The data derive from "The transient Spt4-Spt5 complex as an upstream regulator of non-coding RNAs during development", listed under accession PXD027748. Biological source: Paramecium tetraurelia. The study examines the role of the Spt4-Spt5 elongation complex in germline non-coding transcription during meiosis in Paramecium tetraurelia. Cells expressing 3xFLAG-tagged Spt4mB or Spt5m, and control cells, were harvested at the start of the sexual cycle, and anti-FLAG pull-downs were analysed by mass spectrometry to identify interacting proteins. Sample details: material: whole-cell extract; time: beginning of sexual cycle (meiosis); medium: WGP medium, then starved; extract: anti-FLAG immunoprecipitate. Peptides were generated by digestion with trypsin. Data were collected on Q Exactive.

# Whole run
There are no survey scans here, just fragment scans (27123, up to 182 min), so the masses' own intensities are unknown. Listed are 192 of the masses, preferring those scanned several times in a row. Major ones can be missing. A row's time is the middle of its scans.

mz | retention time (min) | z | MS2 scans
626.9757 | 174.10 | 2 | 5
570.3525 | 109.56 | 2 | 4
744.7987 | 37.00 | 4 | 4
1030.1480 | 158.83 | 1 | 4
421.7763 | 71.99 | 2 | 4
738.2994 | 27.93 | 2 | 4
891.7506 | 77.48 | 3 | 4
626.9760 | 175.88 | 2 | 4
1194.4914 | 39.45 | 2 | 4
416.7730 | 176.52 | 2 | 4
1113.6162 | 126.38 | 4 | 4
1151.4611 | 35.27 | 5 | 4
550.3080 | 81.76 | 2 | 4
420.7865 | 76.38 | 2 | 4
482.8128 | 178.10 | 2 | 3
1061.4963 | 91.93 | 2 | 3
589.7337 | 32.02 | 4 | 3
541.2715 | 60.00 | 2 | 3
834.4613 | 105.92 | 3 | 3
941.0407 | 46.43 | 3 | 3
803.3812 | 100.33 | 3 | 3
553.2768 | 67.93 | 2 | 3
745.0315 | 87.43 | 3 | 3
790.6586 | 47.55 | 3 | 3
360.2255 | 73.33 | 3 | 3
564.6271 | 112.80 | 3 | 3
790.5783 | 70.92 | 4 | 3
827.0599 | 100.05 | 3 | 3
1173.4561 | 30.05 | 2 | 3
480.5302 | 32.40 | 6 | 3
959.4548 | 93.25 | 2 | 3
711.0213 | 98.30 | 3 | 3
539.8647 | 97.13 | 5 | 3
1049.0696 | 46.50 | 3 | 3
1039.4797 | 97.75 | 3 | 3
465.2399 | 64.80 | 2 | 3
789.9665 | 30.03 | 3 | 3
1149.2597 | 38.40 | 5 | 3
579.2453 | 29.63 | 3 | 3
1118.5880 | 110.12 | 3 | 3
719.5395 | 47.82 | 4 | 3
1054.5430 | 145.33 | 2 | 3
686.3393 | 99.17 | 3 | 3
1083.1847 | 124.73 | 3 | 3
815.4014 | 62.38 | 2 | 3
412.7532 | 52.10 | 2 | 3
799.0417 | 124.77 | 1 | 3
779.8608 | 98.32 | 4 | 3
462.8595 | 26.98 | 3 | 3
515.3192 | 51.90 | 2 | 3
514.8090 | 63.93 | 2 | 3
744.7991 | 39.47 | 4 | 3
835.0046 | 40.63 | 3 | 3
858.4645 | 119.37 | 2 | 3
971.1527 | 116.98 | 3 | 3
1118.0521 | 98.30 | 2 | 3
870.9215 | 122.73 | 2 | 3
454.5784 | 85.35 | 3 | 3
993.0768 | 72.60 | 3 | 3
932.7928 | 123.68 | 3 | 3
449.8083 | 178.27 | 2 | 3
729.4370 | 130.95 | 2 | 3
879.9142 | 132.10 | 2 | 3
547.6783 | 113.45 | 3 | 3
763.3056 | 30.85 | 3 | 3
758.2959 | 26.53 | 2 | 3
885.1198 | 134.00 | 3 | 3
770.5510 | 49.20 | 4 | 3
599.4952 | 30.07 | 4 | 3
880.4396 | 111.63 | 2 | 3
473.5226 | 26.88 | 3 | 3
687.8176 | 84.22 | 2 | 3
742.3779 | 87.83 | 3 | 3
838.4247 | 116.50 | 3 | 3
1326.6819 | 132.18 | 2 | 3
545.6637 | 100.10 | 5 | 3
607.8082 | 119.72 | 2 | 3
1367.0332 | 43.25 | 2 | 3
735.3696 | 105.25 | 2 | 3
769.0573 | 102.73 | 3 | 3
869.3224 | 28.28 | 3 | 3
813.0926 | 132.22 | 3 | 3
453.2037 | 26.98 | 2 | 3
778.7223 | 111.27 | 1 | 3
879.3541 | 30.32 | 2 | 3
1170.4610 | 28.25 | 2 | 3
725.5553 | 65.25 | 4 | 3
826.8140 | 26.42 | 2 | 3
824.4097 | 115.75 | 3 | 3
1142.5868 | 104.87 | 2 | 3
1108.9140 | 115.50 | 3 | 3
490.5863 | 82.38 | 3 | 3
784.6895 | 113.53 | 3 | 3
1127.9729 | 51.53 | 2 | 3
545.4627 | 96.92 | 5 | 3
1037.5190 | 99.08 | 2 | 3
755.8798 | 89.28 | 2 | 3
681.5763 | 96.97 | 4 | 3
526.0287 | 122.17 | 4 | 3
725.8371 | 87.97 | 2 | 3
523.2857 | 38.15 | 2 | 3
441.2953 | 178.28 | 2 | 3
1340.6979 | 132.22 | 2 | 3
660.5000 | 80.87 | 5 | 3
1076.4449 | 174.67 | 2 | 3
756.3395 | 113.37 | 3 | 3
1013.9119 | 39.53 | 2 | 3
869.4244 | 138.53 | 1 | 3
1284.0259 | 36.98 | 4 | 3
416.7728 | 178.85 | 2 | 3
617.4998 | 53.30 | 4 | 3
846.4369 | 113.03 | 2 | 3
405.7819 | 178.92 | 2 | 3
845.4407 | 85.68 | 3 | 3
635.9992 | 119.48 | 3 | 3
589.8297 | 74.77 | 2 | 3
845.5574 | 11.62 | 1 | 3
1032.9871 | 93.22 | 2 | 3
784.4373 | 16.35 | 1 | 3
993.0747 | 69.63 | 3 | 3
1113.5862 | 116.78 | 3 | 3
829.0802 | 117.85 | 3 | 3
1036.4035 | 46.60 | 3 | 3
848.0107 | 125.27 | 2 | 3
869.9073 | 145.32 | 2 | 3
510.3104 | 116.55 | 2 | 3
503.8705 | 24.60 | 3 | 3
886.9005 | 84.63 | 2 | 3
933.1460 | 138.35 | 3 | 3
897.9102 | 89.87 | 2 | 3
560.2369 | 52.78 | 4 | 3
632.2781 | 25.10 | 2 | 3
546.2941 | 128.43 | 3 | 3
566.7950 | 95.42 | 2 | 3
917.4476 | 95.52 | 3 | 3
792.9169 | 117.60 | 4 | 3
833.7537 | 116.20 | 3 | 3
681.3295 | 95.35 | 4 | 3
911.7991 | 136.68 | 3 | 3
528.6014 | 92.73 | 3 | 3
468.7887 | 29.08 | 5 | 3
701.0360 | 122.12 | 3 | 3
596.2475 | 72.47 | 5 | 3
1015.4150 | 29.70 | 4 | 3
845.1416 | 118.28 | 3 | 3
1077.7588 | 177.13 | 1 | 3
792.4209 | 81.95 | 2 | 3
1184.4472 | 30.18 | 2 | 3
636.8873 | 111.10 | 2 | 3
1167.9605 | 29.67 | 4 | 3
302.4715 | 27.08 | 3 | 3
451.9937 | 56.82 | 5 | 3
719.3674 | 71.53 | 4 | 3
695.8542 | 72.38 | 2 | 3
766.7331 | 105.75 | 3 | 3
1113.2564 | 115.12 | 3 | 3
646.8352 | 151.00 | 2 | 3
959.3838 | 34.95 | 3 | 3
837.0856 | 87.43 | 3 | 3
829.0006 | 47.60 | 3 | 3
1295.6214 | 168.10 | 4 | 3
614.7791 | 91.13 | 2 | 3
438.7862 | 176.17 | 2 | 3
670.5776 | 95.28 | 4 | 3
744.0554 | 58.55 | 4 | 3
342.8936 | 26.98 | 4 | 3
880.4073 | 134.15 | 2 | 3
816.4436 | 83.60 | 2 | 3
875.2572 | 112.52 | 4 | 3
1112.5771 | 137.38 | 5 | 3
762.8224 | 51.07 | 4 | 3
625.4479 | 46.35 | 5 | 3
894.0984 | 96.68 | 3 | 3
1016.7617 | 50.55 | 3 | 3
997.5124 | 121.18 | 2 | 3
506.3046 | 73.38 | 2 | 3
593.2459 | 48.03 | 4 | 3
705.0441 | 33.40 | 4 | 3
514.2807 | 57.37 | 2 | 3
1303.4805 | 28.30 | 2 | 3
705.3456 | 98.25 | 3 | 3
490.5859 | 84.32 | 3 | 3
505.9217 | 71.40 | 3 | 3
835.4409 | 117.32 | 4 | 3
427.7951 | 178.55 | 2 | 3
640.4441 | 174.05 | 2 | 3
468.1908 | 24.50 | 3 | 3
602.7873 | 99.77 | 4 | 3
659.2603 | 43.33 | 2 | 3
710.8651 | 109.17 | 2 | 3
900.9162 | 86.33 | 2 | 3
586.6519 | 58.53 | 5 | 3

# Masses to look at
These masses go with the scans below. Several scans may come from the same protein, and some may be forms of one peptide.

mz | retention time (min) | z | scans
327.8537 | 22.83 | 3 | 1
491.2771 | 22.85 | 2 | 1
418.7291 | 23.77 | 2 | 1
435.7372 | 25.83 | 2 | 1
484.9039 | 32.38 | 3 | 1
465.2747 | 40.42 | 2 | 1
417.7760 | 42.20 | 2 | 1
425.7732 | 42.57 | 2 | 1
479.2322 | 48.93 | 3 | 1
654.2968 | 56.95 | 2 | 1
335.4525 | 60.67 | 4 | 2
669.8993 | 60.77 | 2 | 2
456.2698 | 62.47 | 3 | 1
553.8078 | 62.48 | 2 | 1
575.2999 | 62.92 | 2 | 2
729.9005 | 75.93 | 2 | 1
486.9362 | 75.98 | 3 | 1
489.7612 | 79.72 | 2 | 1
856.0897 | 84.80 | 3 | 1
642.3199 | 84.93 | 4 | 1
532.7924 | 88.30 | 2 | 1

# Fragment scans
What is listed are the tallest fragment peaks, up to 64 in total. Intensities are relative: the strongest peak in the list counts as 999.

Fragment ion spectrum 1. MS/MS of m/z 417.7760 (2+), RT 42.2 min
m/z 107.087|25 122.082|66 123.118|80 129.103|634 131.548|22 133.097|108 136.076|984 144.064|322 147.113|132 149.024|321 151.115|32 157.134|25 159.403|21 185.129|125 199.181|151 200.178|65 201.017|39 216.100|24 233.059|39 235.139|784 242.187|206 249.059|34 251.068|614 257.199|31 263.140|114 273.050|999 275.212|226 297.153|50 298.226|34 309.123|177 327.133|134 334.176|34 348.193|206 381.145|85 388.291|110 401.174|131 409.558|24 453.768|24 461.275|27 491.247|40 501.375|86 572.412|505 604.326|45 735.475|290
Ion assignments: y1 = 147.11, y2 = 275.21, y3 = 388.29, y4 = 501.38, y5 = 572.41, y6 = 735.48, b2 = 263.14, b3 = 334.18, y1-18 = 129.10, y2-18 = 257.20, internal YAL = 348.19, internal YALL = 461.28, immonium Y = 136.08
Leading candidate: VYALLKK
Confidence in the match: 99%

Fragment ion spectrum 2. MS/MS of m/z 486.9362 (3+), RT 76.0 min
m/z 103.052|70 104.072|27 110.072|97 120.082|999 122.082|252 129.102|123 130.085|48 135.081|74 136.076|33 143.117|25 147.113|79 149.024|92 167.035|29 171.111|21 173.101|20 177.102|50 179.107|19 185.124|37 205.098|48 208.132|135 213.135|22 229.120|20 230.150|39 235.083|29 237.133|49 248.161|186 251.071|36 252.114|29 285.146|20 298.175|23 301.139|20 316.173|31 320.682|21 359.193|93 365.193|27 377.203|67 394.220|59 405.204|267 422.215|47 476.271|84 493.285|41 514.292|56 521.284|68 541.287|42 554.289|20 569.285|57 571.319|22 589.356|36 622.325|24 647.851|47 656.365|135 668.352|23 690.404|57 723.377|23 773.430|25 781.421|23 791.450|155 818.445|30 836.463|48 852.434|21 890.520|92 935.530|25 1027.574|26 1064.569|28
Ion assignments: y1 = 147.11, y2 = 248.16, y3 = 377.20, y4 = 476.27, y5 = 589.36, y6 = 690.40, y7 = 791.45, y8 = 890.52, y9 = 1027.57, y9(2+) = 514.29, y10(2+) = 571.32, y12(2+) = 656.37, b2 = 205.10, b5 = 569.29, b5(2+) = 285.15, b6 = 668.35, y1-18 = 129.10, y1-17 = 130.09, y2-18 = 230.15, y3-18 = 359.19, b8-18 = 852.43, b12-18(2+) = 647.85, a2 = 177.10, a5 = 541.29, internal GL-28 = 143.12, internal GL = 171.11, internal VE = 229.12, internal HV = 237.13, internal LNH = 365.19, internal GLNH = 422.22, immonium H = 110.07, immonium F = 120.08
Leading candidate: FGLNHVTTLVETK
Confidence in the match: 99%

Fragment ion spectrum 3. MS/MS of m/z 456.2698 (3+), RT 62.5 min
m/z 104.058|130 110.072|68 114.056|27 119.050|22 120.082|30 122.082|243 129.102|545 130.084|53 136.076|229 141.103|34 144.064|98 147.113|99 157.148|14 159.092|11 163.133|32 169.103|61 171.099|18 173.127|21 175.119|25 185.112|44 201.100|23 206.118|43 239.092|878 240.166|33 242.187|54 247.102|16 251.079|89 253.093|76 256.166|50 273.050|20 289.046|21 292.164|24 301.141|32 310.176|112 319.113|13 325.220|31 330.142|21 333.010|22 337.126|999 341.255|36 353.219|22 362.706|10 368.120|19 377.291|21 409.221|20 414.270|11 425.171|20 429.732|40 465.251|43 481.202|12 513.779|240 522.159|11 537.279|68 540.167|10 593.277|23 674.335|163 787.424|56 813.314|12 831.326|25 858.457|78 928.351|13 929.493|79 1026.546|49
Ion assignments: y1 = 175.12, y3 = 409.22, y4 = 537.28, y5 = 674.34, y6 = 787.42, y7 = 858.46, y7(2+) = 429.73, y8 = 929.49, y8(2+) = 465.25, y9 = 1026.55, y9(2+) = 513.78, b2 = 242.19, b3 = 341.26, immonium H = 110.07, immonium F = 120.08
Leading candidate: IKVPAAIHQFSR
Confidence in the match: 99%

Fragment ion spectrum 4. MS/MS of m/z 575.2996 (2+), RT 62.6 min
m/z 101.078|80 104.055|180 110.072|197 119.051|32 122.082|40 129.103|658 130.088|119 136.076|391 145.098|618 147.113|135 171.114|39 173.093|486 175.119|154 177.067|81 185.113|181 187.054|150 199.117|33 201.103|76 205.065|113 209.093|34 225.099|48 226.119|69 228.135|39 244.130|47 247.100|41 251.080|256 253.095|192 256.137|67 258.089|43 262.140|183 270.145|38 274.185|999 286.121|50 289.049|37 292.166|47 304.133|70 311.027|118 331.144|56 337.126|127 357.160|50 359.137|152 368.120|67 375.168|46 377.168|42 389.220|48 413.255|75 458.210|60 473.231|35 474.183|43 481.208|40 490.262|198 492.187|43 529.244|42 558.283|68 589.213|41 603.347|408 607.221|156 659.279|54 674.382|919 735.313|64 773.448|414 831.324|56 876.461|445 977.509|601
Ion assignments: y1 = 175.12, y2 = 274.19, y4 = 490.26, y5 = 603.35, y6 = 674.38, y7 = 773.45, y8 = 876.46, y9 = 977.51, b2 = 173.09, y4-17 = 473.23, b4-18 = 359.14, b5-18 = 458.21, b6-18 = 529.24, a2 = 145.10, internal VA = 171.11, internal TC-18 = 187.05, internal TC = 205.07, internal TCV-18 = 286.12, internal TCV = 304.13, internal ATCV = 375.17
Leading candidate: TATCVALTDVR
Confidence in the match: 99%

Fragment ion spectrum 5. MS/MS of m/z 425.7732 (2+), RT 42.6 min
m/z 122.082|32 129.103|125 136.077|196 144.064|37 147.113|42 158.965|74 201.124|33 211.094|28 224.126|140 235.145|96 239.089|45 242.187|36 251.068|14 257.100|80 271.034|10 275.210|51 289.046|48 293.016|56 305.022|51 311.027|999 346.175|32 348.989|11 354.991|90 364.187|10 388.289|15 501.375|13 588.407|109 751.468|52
Ion assignments: y1 = 147.11, y2 = 275.21, y3 = 388.29, y4 = 501.38, y5 = 588.41, y6 = 751.47, y1-18 = 129.10, a2 = 235.15, internal YSL-18 = 346.18, internal YSL = 364.19, immonium Y = 136.08
Leading candidate: VYSLLKK
Confidence in the match: 98%

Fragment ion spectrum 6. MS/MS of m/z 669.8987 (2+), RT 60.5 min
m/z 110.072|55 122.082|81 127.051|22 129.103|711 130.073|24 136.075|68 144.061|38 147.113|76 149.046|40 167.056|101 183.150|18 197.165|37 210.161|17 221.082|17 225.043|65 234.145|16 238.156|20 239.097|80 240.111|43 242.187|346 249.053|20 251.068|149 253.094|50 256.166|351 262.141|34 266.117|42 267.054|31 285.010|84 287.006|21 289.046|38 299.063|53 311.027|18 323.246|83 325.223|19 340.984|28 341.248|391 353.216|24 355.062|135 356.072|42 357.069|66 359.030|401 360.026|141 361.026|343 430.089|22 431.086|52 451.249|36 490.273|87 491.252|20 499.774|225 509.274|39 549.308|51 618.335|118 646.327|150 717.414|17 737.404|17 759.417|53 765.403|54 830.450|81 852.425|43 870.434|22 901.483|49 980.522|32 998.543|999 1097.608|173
Ion assignments: y1 = 147.11, y2 = 234.15, y4 = 509.27, y5 = 646.33, y6 = 759.42, y7 = 830.45, y8 = 901.48, y8(2+) = 451.25, y9 = 998.54, y9(2+) = 499.77, y10 = 1097.61, y10(2+) = 549.31, b2 = 242.19, b3 = 341.25, y1-18 = 129.10, y9-18 = 980.52, b3-18 = 323.25, internal AAI = 256.17, internal KVP = 325.22, internal PAAI = 353.22, internal PAAIHQ = 618.34, immonium H = 110.07
Leading candidate: IKVPAAIHQFSK
Confidence in the match: 99%

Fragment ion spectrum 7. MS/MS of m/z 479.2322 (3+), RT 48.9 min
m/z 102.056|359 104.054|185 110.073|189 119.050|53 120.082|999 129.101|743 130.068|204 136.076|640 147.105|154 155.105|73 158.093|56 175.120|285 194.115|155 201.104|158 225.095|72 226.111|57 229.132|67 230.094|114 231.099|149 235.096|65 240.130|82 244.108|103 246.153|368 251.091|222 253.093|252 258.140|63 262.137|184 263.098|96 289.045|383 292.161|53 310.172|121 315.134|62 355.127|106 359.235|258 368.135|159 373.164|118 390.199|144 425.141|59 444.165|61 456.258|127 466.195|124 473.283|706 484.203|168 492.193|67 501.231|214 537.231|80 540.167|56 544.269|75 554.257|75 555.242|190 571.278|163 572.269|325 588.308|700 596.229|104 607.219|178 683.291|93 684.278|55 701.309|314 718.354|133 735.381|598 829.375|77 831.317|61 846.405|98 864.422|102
Ion assignments: y1 = 175.12, y2 = 246.15, y3 = 359.24, y4 = 473.28, y5 = 588.31, y6 = 735.38, y7 = 864.42, b2 = 258.14, b4 = 501.23, b5 = 572.27, b6 = 701.31, y1-17 = 158.09, y2-17 = 229.13, y4-17 = 456.26, y5-17 = 571.28, y6-17 = 718.35, y7-18 = 846.41, b2-18 = 240.13, b4-17 = 484.20, b5-18 = 554.26, b5-17 = 555.24, b6-18 = 683.29, b6-17 = 684.28, a5 = 544.27, immonium E = 102.06, immonium F = 120.08
Leading candidate: KEDQAEFDNLAR
Confidence in the match: 99%

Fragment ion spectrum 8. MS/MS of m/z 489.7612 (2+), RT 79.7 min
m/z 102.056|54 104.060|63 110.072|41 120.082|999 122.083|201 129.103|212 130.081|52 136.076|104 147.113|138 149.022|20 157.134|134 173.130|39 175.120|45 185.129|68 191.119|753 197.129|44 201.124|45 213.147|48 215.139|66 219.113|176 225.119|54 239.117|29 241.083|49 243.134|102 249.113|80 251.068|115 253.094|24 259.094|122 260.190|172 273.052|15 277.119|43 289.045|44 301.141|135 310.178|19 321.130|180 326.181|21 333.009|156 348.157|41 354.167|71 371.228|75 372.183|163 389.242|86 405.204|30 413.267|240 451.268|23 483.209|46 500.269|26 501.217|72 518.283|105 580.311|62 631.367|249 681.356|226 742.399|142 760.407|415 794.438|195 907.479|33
Ion assignments: y1 = 147.11, y3 = 389.24, y4 = 518.28, y5 = 631.37, y6 = 760.41, y7 = 907.48, b2 = 219.11, b3 = 348.16, y1-18 = 129.10, y3-18 = 371.23, y4-18 = 500.27, y6-18 = 742.40, a2 = 191.12, internal EL-28 = 215.14, internal EE-18 = 241.08, internal EL = 243.13, internal EE = 259.09, internal FE = 277.12, internal ELEE = 501.22, immonium E = 102.06, immonium F = 120.08
Leading candidate: AFELEELK
Confidence in the match: 50%
Lower-ranked matches: AFEIEELK (prob. 50%)
I/L variants: identical fragment masses.

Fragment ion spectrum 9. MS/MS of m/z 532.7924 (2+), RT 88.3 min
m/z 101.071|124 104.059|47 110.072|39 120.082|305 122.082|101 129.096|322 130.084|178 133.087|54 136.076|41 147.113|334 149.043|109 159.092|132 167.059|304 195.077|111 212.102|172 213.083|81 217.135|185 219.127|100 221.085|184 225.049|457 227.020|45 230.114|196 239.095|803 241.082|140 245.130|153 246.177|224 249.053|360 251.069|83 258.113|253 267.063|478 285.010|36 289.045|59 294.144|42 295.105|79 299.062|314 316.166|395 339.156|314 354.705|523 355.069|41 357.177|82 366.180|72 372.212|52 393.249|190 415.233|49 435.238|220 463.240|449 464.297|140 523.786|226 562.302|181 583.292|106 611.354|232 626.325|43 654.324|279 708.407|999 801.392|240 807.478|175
Ion assignments: y1 = 147.11, y2 = 246.18, y3 = 393.25, y5 = 611.35, y6 = 708.41, y6(2+) = 354.71, y7 = 807.48, b3 = 357.18, y1-17 = 130.08, b2-17 = 241.08, b5-18 = 583.29, b6-18 = 654.32, b7-18 = 801.39, a1 = 101.07, a2 = 230.11, prec-18(2+) = 523.79, internal PF-28 = 217.14, internal PF = 245.13, internal PFA = 316.17, internal FAF = 366.18, internal VPFA = 415.23, internal PFAFV = 562.30, immonium F = 120.08
Leading candidate: QEVPFAFVK
Confidence in the match: 99%

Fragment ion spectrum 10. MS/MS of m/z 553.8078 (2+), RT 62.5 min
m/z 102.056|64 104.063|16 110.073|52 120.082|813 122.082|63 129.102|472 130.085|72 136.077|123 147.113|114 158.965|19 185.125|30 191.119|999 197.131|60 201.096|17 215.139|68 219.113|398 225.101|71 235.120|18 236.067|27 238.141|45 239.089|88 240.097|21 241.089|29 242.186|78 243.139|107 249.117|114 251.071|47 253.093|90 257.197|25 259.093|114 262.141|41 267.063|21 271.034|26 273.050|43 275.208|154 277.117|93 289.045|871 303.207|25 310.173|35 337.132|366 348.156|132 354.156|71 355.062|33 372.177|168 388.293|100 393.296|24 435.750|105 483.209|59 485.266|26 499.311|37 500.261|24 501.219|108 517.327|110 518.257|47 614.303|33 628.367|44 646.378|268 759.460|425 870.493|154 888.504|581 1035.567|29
Ion assignments: y1 = 147.11, y2 = 275.21, y3 = 388.29, y4 = 517.33, y5 = 646.38, y6 = 759.46, y7 = 888.50, y8 = 1035.57, b2 = 219.11, b3 = 348.16, y1-18 = 129.10, y1-17 = 130.09, y2-18 = 257.20, y5-18 = 628.37, y7-18 = 870.49, y7-18(2+) = 435.75, a2 = 191.12, internal LK = 242.19, internal EE = 259.09, internal FE = 277.12, internal ELE = 372.18, internal ELEE = 501.22, immonium E = 102.06, immonium F = 120.08
Leading candidate: AFELEELKK
Confidence in the match: 50%
Lower-ranked matches: AFEIEELKK (prob. 50%)
I/L variants: identical fragment masses.

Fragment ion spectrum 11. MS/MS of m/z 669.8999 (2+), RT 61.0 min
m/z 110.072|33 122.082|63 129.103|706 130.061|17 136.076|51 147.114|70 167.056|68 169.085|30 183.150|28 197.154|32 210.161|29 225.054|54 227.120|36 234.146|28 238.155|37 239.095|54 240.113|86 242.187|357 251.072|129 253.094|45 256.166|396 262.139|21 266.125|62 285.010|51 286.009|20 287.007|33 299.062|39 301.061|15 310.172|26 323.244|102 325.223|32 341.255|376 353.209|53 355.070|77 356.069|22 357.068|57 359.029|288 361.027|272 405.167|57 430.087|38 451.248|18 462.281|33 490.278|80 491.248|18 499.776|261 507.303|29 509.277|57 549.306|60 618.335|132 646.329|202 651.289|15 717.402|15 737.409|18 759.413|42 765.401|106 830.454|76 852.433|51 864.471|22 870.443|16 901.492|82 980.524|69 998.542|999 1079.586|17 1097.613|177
The same precursor as scan 6. Shared peaks include that scan's y6, y7, y8, y8(2+), y9, y9(2+), y10 and y10(2+).
Ion assignments: y1 = 147.11, y2 = 234.15, y4 = 509.28, y5 = 646.33, y6 = 759.41, y7 = 830.45, y8 = 901.49, y8(2+) = 451.25, y9 = 998.54, y9(2+) = 499.78, y10 = 1097.61, y10(2+) = 549.31, b2 = 242.19, b3 = 341.26, y1-18 = 129.10, y9-18 = 980.52, b3-18 = 323.24, internal AAI = 256.17, internal HQ = 266.13, internal KVP = 325.22, internal PAAIH = 490.28, internal PAAIHQ = 618.34, immonium H = 110.07
Leading candidate: IKVPAAIHQFSK
Confidence in the match: 99%

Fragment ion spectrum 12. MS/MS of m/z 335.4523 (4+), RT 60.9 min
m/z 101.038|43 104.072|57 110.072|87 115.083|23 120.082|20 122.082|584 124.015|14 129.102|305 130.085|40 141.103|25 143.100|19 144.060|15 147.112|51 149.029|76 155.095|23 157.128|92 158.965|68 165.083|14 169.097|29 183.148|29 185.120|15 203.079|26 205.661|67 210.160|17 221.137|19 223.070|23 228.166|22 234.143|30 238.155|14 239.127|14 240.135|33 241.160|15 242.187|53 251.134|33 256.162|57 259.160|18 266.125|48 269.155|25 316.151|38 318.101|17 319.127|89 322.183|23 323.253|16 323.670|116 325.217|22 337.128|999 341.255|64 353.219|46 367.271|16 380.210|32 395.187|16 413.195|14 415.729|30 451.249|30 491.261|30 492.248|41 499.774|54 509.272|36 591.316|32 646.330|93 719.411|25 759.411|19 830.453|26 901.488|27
Same neutral mass as scan 6, at another charge and at about the same time. The peaks in common include scan 6's y2, y4, y5, y6, y7, y8, y8(2+) and y9(2+).
Ion assignments: y1 = 147.11, y2 = 234.14, y4 = 509.27, y5 = 646.33, y5(2+) = 323.67, y6 = 759.41, y6(2+) = 380.21, y7 = 830.45, y7(2+) = 415.73, y8 = 901.49, y8(2+) = 451.25, y9(2+) = 499.77, b2 = 242.19, b3 = 341.26, y1-18 = 129.10, y1-17 = 130.09, y4-18 = 491.26, y4-17 = 492.25, internal PAA = 240.14, internal PAAI = 353.22, internal HQF = 413.20, immonium H = 110.07, immonium F = 120.08
Leading candidate: IKVPAAIHQFSK
Confidence in the match: 99%

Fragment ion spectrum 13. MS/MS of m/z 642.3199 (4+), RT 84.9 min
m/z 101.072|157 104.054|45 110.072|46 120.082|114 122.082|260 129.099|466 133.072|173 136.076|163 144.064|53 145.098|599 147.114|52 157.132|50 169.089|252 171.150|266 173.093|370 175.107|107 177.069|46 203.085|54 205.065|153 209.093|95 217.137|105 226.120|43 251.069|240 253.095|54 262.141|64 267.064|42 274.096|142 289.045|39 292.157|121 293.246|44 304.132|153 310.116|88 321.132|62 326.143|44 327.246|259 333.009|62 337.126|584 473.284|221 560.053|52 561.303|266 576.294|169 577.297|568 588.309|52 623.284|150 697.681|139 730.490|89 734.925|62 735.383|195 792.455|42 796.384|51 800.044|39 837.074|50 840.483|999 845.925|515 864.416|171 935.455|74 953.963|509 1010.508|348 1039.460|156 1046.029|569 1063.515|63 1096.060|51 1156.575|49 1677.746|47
Relative to scan 7, this peptide measures about 1130.58 Da heavier. Recurring here: scan 7's y4, y5, y6 and y7.
Ion assignments: y4 = 473.28, y5 = 588.31, y6 = 735.38, y7 = 864.42, y8 = 935.46, y9 = 1063.52, y13(2+) = 796.38, y14(2+) = 845.93, y16(2+) = 953.96, y17(2+) = 1010.51, y18(2+) = 1046.03, y18(3+) = 697.68, b2 = 173.09, a2 = 145.10, internal TCV = 304.13, immonium Q = 101.07, immonium F = 120.08
Leading candidate: TATCVALTDVRKEDQAEFDNLAR
Confidence in the match: 99%

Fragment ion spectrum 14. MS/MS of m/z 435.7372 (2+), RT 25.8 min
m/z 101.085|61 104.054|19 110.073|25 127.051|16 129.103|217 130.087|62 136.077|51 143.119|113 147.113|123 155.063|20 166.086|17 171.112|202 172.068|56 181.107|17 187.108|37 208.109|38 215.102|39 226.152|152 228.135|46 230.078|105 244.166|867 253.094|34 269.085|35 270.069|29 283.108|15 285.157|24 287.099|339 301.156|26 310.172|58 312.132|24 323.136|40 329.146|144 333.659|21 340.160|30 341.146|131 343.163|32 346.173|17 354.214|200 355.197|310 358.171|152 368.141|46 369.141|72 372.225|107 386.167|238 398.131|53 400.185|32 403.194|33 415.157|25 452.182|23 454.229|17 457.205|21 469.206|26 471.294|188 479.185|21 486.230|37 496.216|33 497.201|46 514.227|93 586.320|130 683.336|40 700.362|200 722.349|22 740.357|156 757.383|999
Ion assignments: y1 = 147.11, y2 = 244.17, y3 = 372.23, y4 = 471.29, y5 = 586.32, y6 = 700.36, y7 = 757.38, b2 = 171.11, b3 = 285.16, b4 = 400.19, y1-18 = 129.10, y1-17 = 130.09, y3-18 = 354.21, y3-17 = 355.20, y6-17 = 683.34, y7-17 = 740.36, a2 = 143.12, internal DV-28 = 187.11, internal DV = 215.10, internal VQ = 228.14, internal ND = 230.08, internal GND = 287.10, internal NDV = 329.15, internal DVQ = 343.16, internal GNDV = 386.17, internal NDVQ = 457.21
Leading candidate: IGNDVQPK
Confidence in the match: 99%

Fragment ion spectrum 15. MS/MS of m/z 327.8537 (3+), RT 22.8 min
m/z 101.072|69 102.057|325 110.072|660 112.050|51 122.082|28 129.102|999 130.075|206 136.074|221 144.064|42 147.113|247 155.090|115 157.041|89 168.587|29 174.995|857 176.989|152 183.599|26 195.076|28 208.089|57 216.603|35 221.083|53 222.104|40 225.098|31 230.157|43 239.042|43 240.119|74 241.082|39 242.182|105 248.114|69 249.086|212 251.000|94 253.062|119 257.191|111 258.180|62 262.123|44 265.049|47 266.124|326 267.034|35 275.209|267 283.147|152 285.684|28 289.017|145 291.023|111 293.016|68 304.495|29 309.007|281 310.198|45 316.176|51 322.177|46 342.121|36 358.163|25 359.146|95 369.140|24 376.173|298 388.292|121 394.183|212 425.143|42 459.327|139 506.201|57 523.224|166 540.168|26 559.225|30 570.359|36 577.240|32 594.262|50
Ion assignments: y1 = 147.11, y2 = 275.21, y3 = 388.29, y4 = 459.33, b2 = 266.12, b3 = 394.18, b4 = 523.22, b5 = 594.26, y1-18 = 129.10, y2-17 = 258.18, y5-18 = 570.36, y5-18(2+) = 285.68, b2-18 = 248.11, b3-18 = 376.17, b4-17 = 506.20, b5-17 = 577.24, prec-17(3+) = 322.18, immonium Q = 101.07, immonium H = 110.07
Leading candidate: HQQEAIKK
Confidence in the match: 50%
Lower-ranked matches: HQQEALKK (prob. 50%)
I/L variants: identical fragment masses.

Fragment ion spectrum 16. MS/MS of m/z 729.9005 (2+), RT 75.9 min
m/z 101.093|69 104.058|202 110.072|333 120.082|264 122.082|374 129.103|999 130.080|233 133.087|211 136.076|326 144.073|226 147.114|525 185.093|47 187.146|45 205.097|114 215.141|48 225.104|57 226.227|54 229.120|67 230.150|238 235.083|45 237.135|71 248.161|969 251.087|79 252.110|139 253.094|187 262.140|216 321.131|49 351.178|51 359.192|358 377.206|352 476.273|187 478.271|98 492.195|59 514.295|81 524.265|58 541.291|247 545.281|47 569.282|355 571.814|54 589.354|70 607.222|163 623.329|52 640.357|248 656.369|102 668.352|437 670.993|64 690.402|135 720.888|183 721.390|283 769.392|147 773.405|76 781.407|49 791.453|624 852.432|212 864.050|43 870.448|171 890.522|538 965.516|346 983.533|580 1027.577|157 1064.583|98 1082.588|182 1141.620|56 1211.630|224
The same neutral mass as scan 2, in a different charge state and at about the same time. Shared peaks include that scan's y4, y5, y6, y7, y8, y9, y9(2+) and y12(2+).
Ion assignments: y1 = 147.11, y2 = 248.16, y3 = 377.21, y4 = 476.27, y5 = 589.35, y6 = 690.40, y7 = 791.45, y8 = 890.52, y9 = 1027.58, y9(2+) = 514.30, y10 = 1141.62, y12(2+) = 656.37, b2 = 205.10, b5 = 569.28, b6 = 668.35, b7 = 769.39, b8 = 870.45, b9 = 983.53, b10 = 1082.59, b11 = 1211.63, y1-18 = 129.10, y2-18 = 230.15, y3-18 = 359.19, b8-18 = 852.43, b9-18 = 965.52, b10-18 = 1064.58, a5 = 541.29, a6 = 640.36, prec-18(2+) = 720.89, prec-17(2+) = 721.39, internal TL-28 = 187.15, internal TL = 215.14, internal VE = 229.12, internal HV = 237.14, internal NH = 252.11, internal NHV = 351.18, immonium H = 110.07, immonium F = 120.08
Leading candidate: FGLNHVTTLVETK
Confidence in the match: 99%

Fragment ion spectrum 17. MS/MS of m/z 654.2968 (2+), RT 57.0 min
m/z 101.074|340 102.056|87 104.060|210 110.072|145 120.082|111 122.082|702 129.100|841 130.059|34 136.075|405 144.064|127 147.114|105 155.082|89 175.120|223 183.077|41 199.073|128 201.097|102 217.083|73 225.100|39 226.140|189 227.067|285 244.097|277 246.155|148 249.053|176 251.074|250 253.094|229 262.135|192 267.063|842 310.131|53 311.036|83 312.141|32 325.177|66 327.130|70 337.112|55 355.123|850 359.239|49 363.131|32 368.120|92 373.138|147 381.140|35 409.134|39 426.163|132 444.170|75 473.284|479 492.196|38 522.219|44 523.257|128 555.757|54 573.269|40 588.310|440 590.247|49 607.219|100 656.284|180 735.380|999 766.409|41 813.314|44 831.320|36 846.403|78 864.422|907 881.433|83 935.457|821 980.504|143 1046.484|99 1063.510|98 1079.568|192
Relative to scan 7, the neutral mass is about 128.10 Da lighter. Recurring here: scan 7's y1, y2, y3, y4, y5, y6 and y7. Shifted by that mass: that scan's b4 to 373.14 (b3 here), b5 to 444.17 (b4 here).
Ion assignments: y1 = 175.12, y2 = 246.16, y3 = 359.24, y4 = 473.28, y5 = 588.31, y6 = 735.38, y7 = 864.42, y8 = 935.46, y9 = 1063.51, b3 = 373.14, b4 = 444.17, y7-18 = 846.40, y9-17 = 1046.48, y9-18(2+) = 523.26, b2-18 = 227.07, b3-18 = 355.12, b4-18 = 426.16, a1 = 102.06, a2 = 217.08, immonium F = 120.08
Leading candidate: EDQAEFDNLAR
Confidence in the match: 99%

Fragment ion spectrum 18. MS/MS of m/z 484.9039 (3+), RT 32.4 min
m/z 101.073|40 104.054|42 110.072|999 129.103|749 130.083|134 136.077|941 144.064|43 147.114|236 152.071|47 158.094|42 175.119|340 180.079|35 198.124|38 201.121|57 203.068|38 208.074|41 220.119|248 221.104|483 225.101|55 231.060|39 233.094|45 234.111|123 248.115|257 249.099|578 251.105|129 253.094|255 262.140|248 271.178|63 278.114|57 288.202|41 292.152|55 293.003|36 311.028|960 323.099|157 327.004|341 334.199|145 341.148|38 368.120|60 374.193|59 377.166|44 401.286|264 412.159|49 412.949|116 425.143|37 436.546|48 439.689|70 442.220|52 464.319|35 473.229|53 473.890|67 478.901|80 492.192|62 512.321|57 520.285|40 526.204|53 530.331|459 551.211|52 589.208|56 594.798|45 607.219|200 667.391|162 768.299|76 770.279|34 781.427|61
Ion assignments: y1 = 175.12, y2 = 288.20, y3 = 401.29, y4 = 530.33, y5 = 667.39, y5(2+) = 334.20, y6 = 781.43, y10(3+) = 442.22, y1-17 = 158.09, y2-17 = 271.18, y4-18 = 512.32, b2-18 = 248.12, b2-17 = 249.10, b3-17 = 412.16, b4-17 = 526.20, b6-18 = 768.30, a1 = 101.07, prec-18(3+) = 478.90, internal YN = 278.11, immonium H = 110.07, immonium Y = 136.08
Leading candidate: QHYNENHELLR
Confidence in the match: 99%

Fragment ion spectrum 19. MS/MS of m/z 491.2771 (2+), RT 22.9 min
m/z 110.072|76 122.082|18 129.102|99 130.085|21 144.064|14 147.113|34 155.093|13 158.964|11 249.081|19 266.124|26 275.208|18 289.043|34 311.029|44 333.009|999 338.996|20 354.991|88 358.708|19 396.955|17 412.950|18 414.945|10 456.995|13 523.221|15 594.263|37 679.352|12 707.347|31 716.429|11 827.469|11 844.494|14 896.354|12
Ion assignments: y1 = 147.11, y2 = 275.21, y6 = 716.43, y7 = 844.49, b2 = 266.12, b4 = 523.22, b5 = 594.26, b6 = 707.35, y1-18 = 129.10, y1-17 = 130.09, y7-17 = 827.47, a6 = 679.35, immonium H = 110.07
Leading candidate: HQQEAIKK
Confidence in the match: 50%
Lower-ranked matches: HQQEALKK (prob. 50%)
I/L variants: identical fragment masses.

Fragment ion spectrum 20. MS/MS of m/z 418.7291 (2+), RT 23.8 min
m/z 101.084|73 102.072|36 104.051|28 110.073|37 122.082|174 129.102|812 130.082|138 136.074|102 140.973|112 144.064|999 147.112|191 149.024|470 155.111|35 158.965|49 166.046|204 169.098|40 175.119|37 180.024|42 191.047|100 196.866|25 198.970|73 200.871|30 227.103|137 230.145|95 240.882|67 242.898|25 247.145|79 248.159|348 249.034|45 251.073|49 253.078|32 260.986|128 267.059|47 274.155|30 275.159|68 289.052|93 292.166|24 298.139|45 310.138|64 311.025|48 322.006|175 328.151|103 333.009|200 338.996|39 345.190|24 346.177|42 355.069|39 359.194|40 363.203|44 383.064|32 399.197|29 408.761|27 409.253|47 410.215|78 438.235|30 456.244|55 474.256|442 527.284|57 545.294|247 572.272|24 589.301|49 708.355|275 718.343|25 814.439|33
Ion assignments: y1 = 147.11, y2 = 248.16, y4 = 474.26, y5 = 545.29, y6 = 708.36, b2 = 292.17, b3 = 363.20, b5 = 589.30, y1-18 = 129.10, y3-18 = 359.19, y4-18 = 456.24, y5-18 = 527.28, b2-18 = 274.16, b3-18 = 345.19, b3-17 = 346.18, b5-17 = 572.27, prec-17(2+) = 410.22, internal APE = 298.14, internal PET-18 = 310.14, internal PET = 328.15, immonium Y = 136.07
Leading candidate: KYAPETK
Confidence in the match: 99%

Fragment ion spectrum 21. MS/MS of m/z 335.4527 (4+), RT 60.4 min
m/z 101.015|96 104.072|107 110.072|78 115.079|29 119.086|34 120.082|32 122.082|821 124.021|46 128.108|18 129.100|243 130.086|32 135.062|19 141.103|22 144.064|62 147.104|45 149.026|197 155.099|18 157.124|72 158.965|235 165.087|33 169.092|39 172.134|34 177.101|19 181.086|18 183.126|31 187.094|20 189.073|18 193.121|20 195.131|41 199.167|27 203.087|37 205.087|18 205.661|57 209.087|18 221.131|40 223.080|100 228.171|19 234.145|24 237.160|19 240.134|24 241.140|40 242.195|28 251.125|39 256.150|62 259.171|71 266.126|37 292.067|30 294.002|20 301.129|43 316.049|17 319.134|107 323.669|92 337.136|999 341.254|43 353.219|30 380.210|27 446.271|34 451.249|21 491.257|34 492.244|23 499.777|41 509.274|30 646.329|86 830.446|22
The same neutral mass as scan 6, in a different charge state and at about the same time. The peaks in common include that scan's b3, y2, y4, y5, y7, y8(2+) and y9(2+).
Ion assignments: y2 = 234.15, y4 = 509.27, y5 = 646.33, y5(2+) = 323.67, y6(2+) = 380.21, y7 = 830.45, y8(2+) = 451.25, y9(2+) = 499.78, b3 = 341.25, y1-18 = 129.10, y1-17 = 130.09, y4-18 = 491.26, y4-17 = 492.24, immonium H = 110.07, immonium F = 120.08
Leading candidate: IKVPAAIHQFSK
Confidence in the match: 90%

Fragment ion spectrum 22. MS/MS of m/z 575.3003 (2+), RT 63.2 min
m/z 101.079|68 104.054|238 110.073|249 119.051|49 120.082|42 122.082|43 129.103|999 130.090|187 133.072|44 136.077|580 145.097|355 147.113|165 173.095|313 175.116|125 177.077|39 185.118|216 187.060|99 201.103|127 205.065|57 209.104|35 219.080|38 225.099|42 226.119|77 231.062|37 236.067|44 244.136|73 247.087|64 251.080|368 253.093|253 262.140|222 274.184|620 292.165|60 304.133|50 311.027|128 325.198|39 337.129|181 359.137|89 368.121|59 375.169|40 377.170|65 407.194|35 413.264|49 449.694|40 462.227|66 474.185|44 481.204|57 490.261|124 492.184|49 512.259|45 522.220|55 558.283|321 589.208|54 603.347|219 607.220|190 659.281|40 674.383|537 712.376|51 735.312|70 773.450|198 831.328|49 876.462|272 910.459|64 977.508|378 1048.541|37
Same precursor as scan 4. The peaks in common include that scan's y1, y2, y4, y5, y6, y7, y8 and y9.
Ion assignments: y1 = 175.12, y2 = 274.18, y4 = 490.26, y5 = 603.35, y6 = 674.38, y7 = 773.45, y8 = 876.46, y9 = 977.51, y10 = 1048.54, b2 = 173.10, b4-18 = 359.14, a2 = 145.10, internal TCV = 304.13, internal ATCV = 375.17
Leading candidate: TATCVALTDVR
Confidence in the match: 99%

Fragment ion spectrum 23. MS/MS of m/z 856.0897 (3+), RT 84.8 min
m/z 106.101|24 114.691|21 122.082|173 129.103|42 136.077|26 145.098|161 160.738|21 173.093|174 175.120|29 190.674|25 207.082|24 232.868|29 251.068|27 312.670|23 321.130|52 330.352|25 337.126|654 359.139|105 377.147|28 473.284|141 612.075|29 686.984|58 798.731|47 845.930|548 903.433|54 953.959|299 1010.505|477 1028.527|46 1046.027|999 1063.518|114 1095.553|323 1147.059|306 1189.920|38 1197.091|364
The same neutral mass as scan 13, at another charge and at about the same time. The peaks in common include that scan's b2, y4, y9, y14(2+), y16(2+), y17(2+) and y18(2+).
Ion assignments: y1 = 175.12, y4 = 473.28, y9 = 1063.52, y14(2+) = 845.93, y15(2+) = 903.43, y16(2+) = 953.96, y17(2+) = 1010.51, y18(2+) = 1046.03, y19(2+) = 1095.55, y20(2+) = 1147.06, y21(3+) = 798.73, b2 = 173.09, b4 = 377.15, b4-18 = 359.14, a2 = 145.10
Leading candidate: TATCVALTDVRKEDQAEFDNLAR
Confidence in the match: 99%

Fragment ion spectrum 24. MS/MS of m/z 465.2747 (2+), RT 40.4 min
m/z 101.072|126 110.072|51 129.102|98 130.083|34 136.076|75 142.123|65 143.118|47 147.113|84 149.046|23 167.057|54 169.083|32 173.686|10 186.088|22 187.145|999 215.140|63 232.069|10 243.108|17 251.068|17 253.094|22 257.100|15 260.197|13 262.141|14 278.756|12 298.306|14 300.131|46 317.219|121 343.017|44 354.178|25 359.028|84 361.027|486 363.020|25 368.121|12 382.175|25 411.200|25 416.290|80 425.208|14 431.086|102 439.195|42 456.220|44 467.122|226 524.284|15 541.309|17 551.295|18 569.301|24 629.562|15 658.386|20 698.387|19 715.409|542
Ion assignments: y1 = 147.11, y2 = 260.20, y3 = 317.22, y4 = 416.29, y7 = 658.39, y8 = 715.41, b2 = 215.14, y1-18 = 129.10, y8-17 = 698.39, a2 = 187.15, internal GQ = 186.09, internal GGQ = 243.11, internal GGGQ = 300.13, immonium Q = 101.07
Leading candidate: TIGGGQVGIK
Confidence in the match: 99%

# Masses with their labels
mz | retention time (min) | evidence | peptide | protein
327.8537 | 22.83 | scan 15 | HQQEAIKK (I or L uncertain) | 60S ribosomal protein L7a (A0CRF1)
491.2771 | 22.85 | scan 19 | HQQEAIKK (I or L uncertain) | 60S ribosomal protein L7a (A0CRF1)
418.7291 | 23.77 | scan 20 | KYAPETK | 60S ribosomal protein L7a (A0CRF1)
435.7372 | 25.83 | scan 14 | IGNDVQPK | 60S ribosomal protein L7a (A0CRF1)
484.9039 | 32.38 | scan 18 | QHYNENHELLR | 60S ribosomal protein L7a (A0CRF1)
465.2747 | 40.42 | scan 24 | TIGGGQVGIK | 60S ribosomal protein L7a (A0CRF1)
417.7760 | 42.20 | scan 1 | VYALLKK | a variant or close relative of 60S ribosomal protein L7a (A0CRF1)
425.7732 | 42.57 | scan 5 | VYSLLKK | 60S ribosomal protein L7a (A0CRF1)
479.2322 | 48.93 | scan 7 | KEDQAEFDNLAR | 60S ribosomal protein L7a (A0CRF1)
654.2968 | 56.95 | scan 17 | EDQAEFDNLAR | 60S ribosomal protein L7a (A0CRF1)
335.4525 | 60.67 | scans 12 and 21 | IKVPAAIHQFSK | 60S ribosomal protein L7a (A0CRF1)
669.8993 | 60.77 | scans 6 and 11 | IKVPAAIHQFSK | 60S ribosomal protein L7a (A0CRF1)
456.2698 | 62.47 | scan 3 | IKVPAAIHQFSR | a variant or close relative of 60S ribosomal protein L7a (A0CRF1)
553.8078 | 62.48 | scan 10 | AFELEELKK (I or L uncertain) | 60S ribosomal protein L7a (A0CRF1)
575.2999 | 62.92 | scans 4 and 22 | TATCVALTDVR | 60S ribosomal protein L7a (A0CRF1)
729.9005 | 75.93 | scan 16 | FGLNHVTTLVETK | 60S ribosomal protein L7a (A0CRF1)
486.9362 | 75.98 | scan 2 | FGLNHVTTLVETK | 60S ribosomal protein L7a (A0CRF1)
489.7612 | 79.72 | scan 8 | AFELEELK (I or L uncertain) | 60S ribosomal protein L7a (A0CRF1)
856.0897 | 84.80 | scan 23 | TATCVALTDVRKEDQAEFDNLAR | 60S ribosomal protein L7a (A0CRF1)
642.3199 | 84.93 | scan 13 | TATCVALTDVRKEDQAEFDNLAR | 60S ribosomal protein L7a (A0CRF1)
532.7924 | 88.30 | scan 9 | QEVPFAFVK | 60S ribosomal protein L7a (A0CRF1)

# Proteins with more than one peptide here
- Scans 1, 2, 3, 4, 5, 6, 7, 8, 9, 10, 11, 12, 13, 14, 15, 16, 17, 18, 19, 20, 21, 22, 23 and 24: 17 peptides of 60S ribosomal protein L7a (GSPATT00009683001, A0CRF1) or of its close relatives.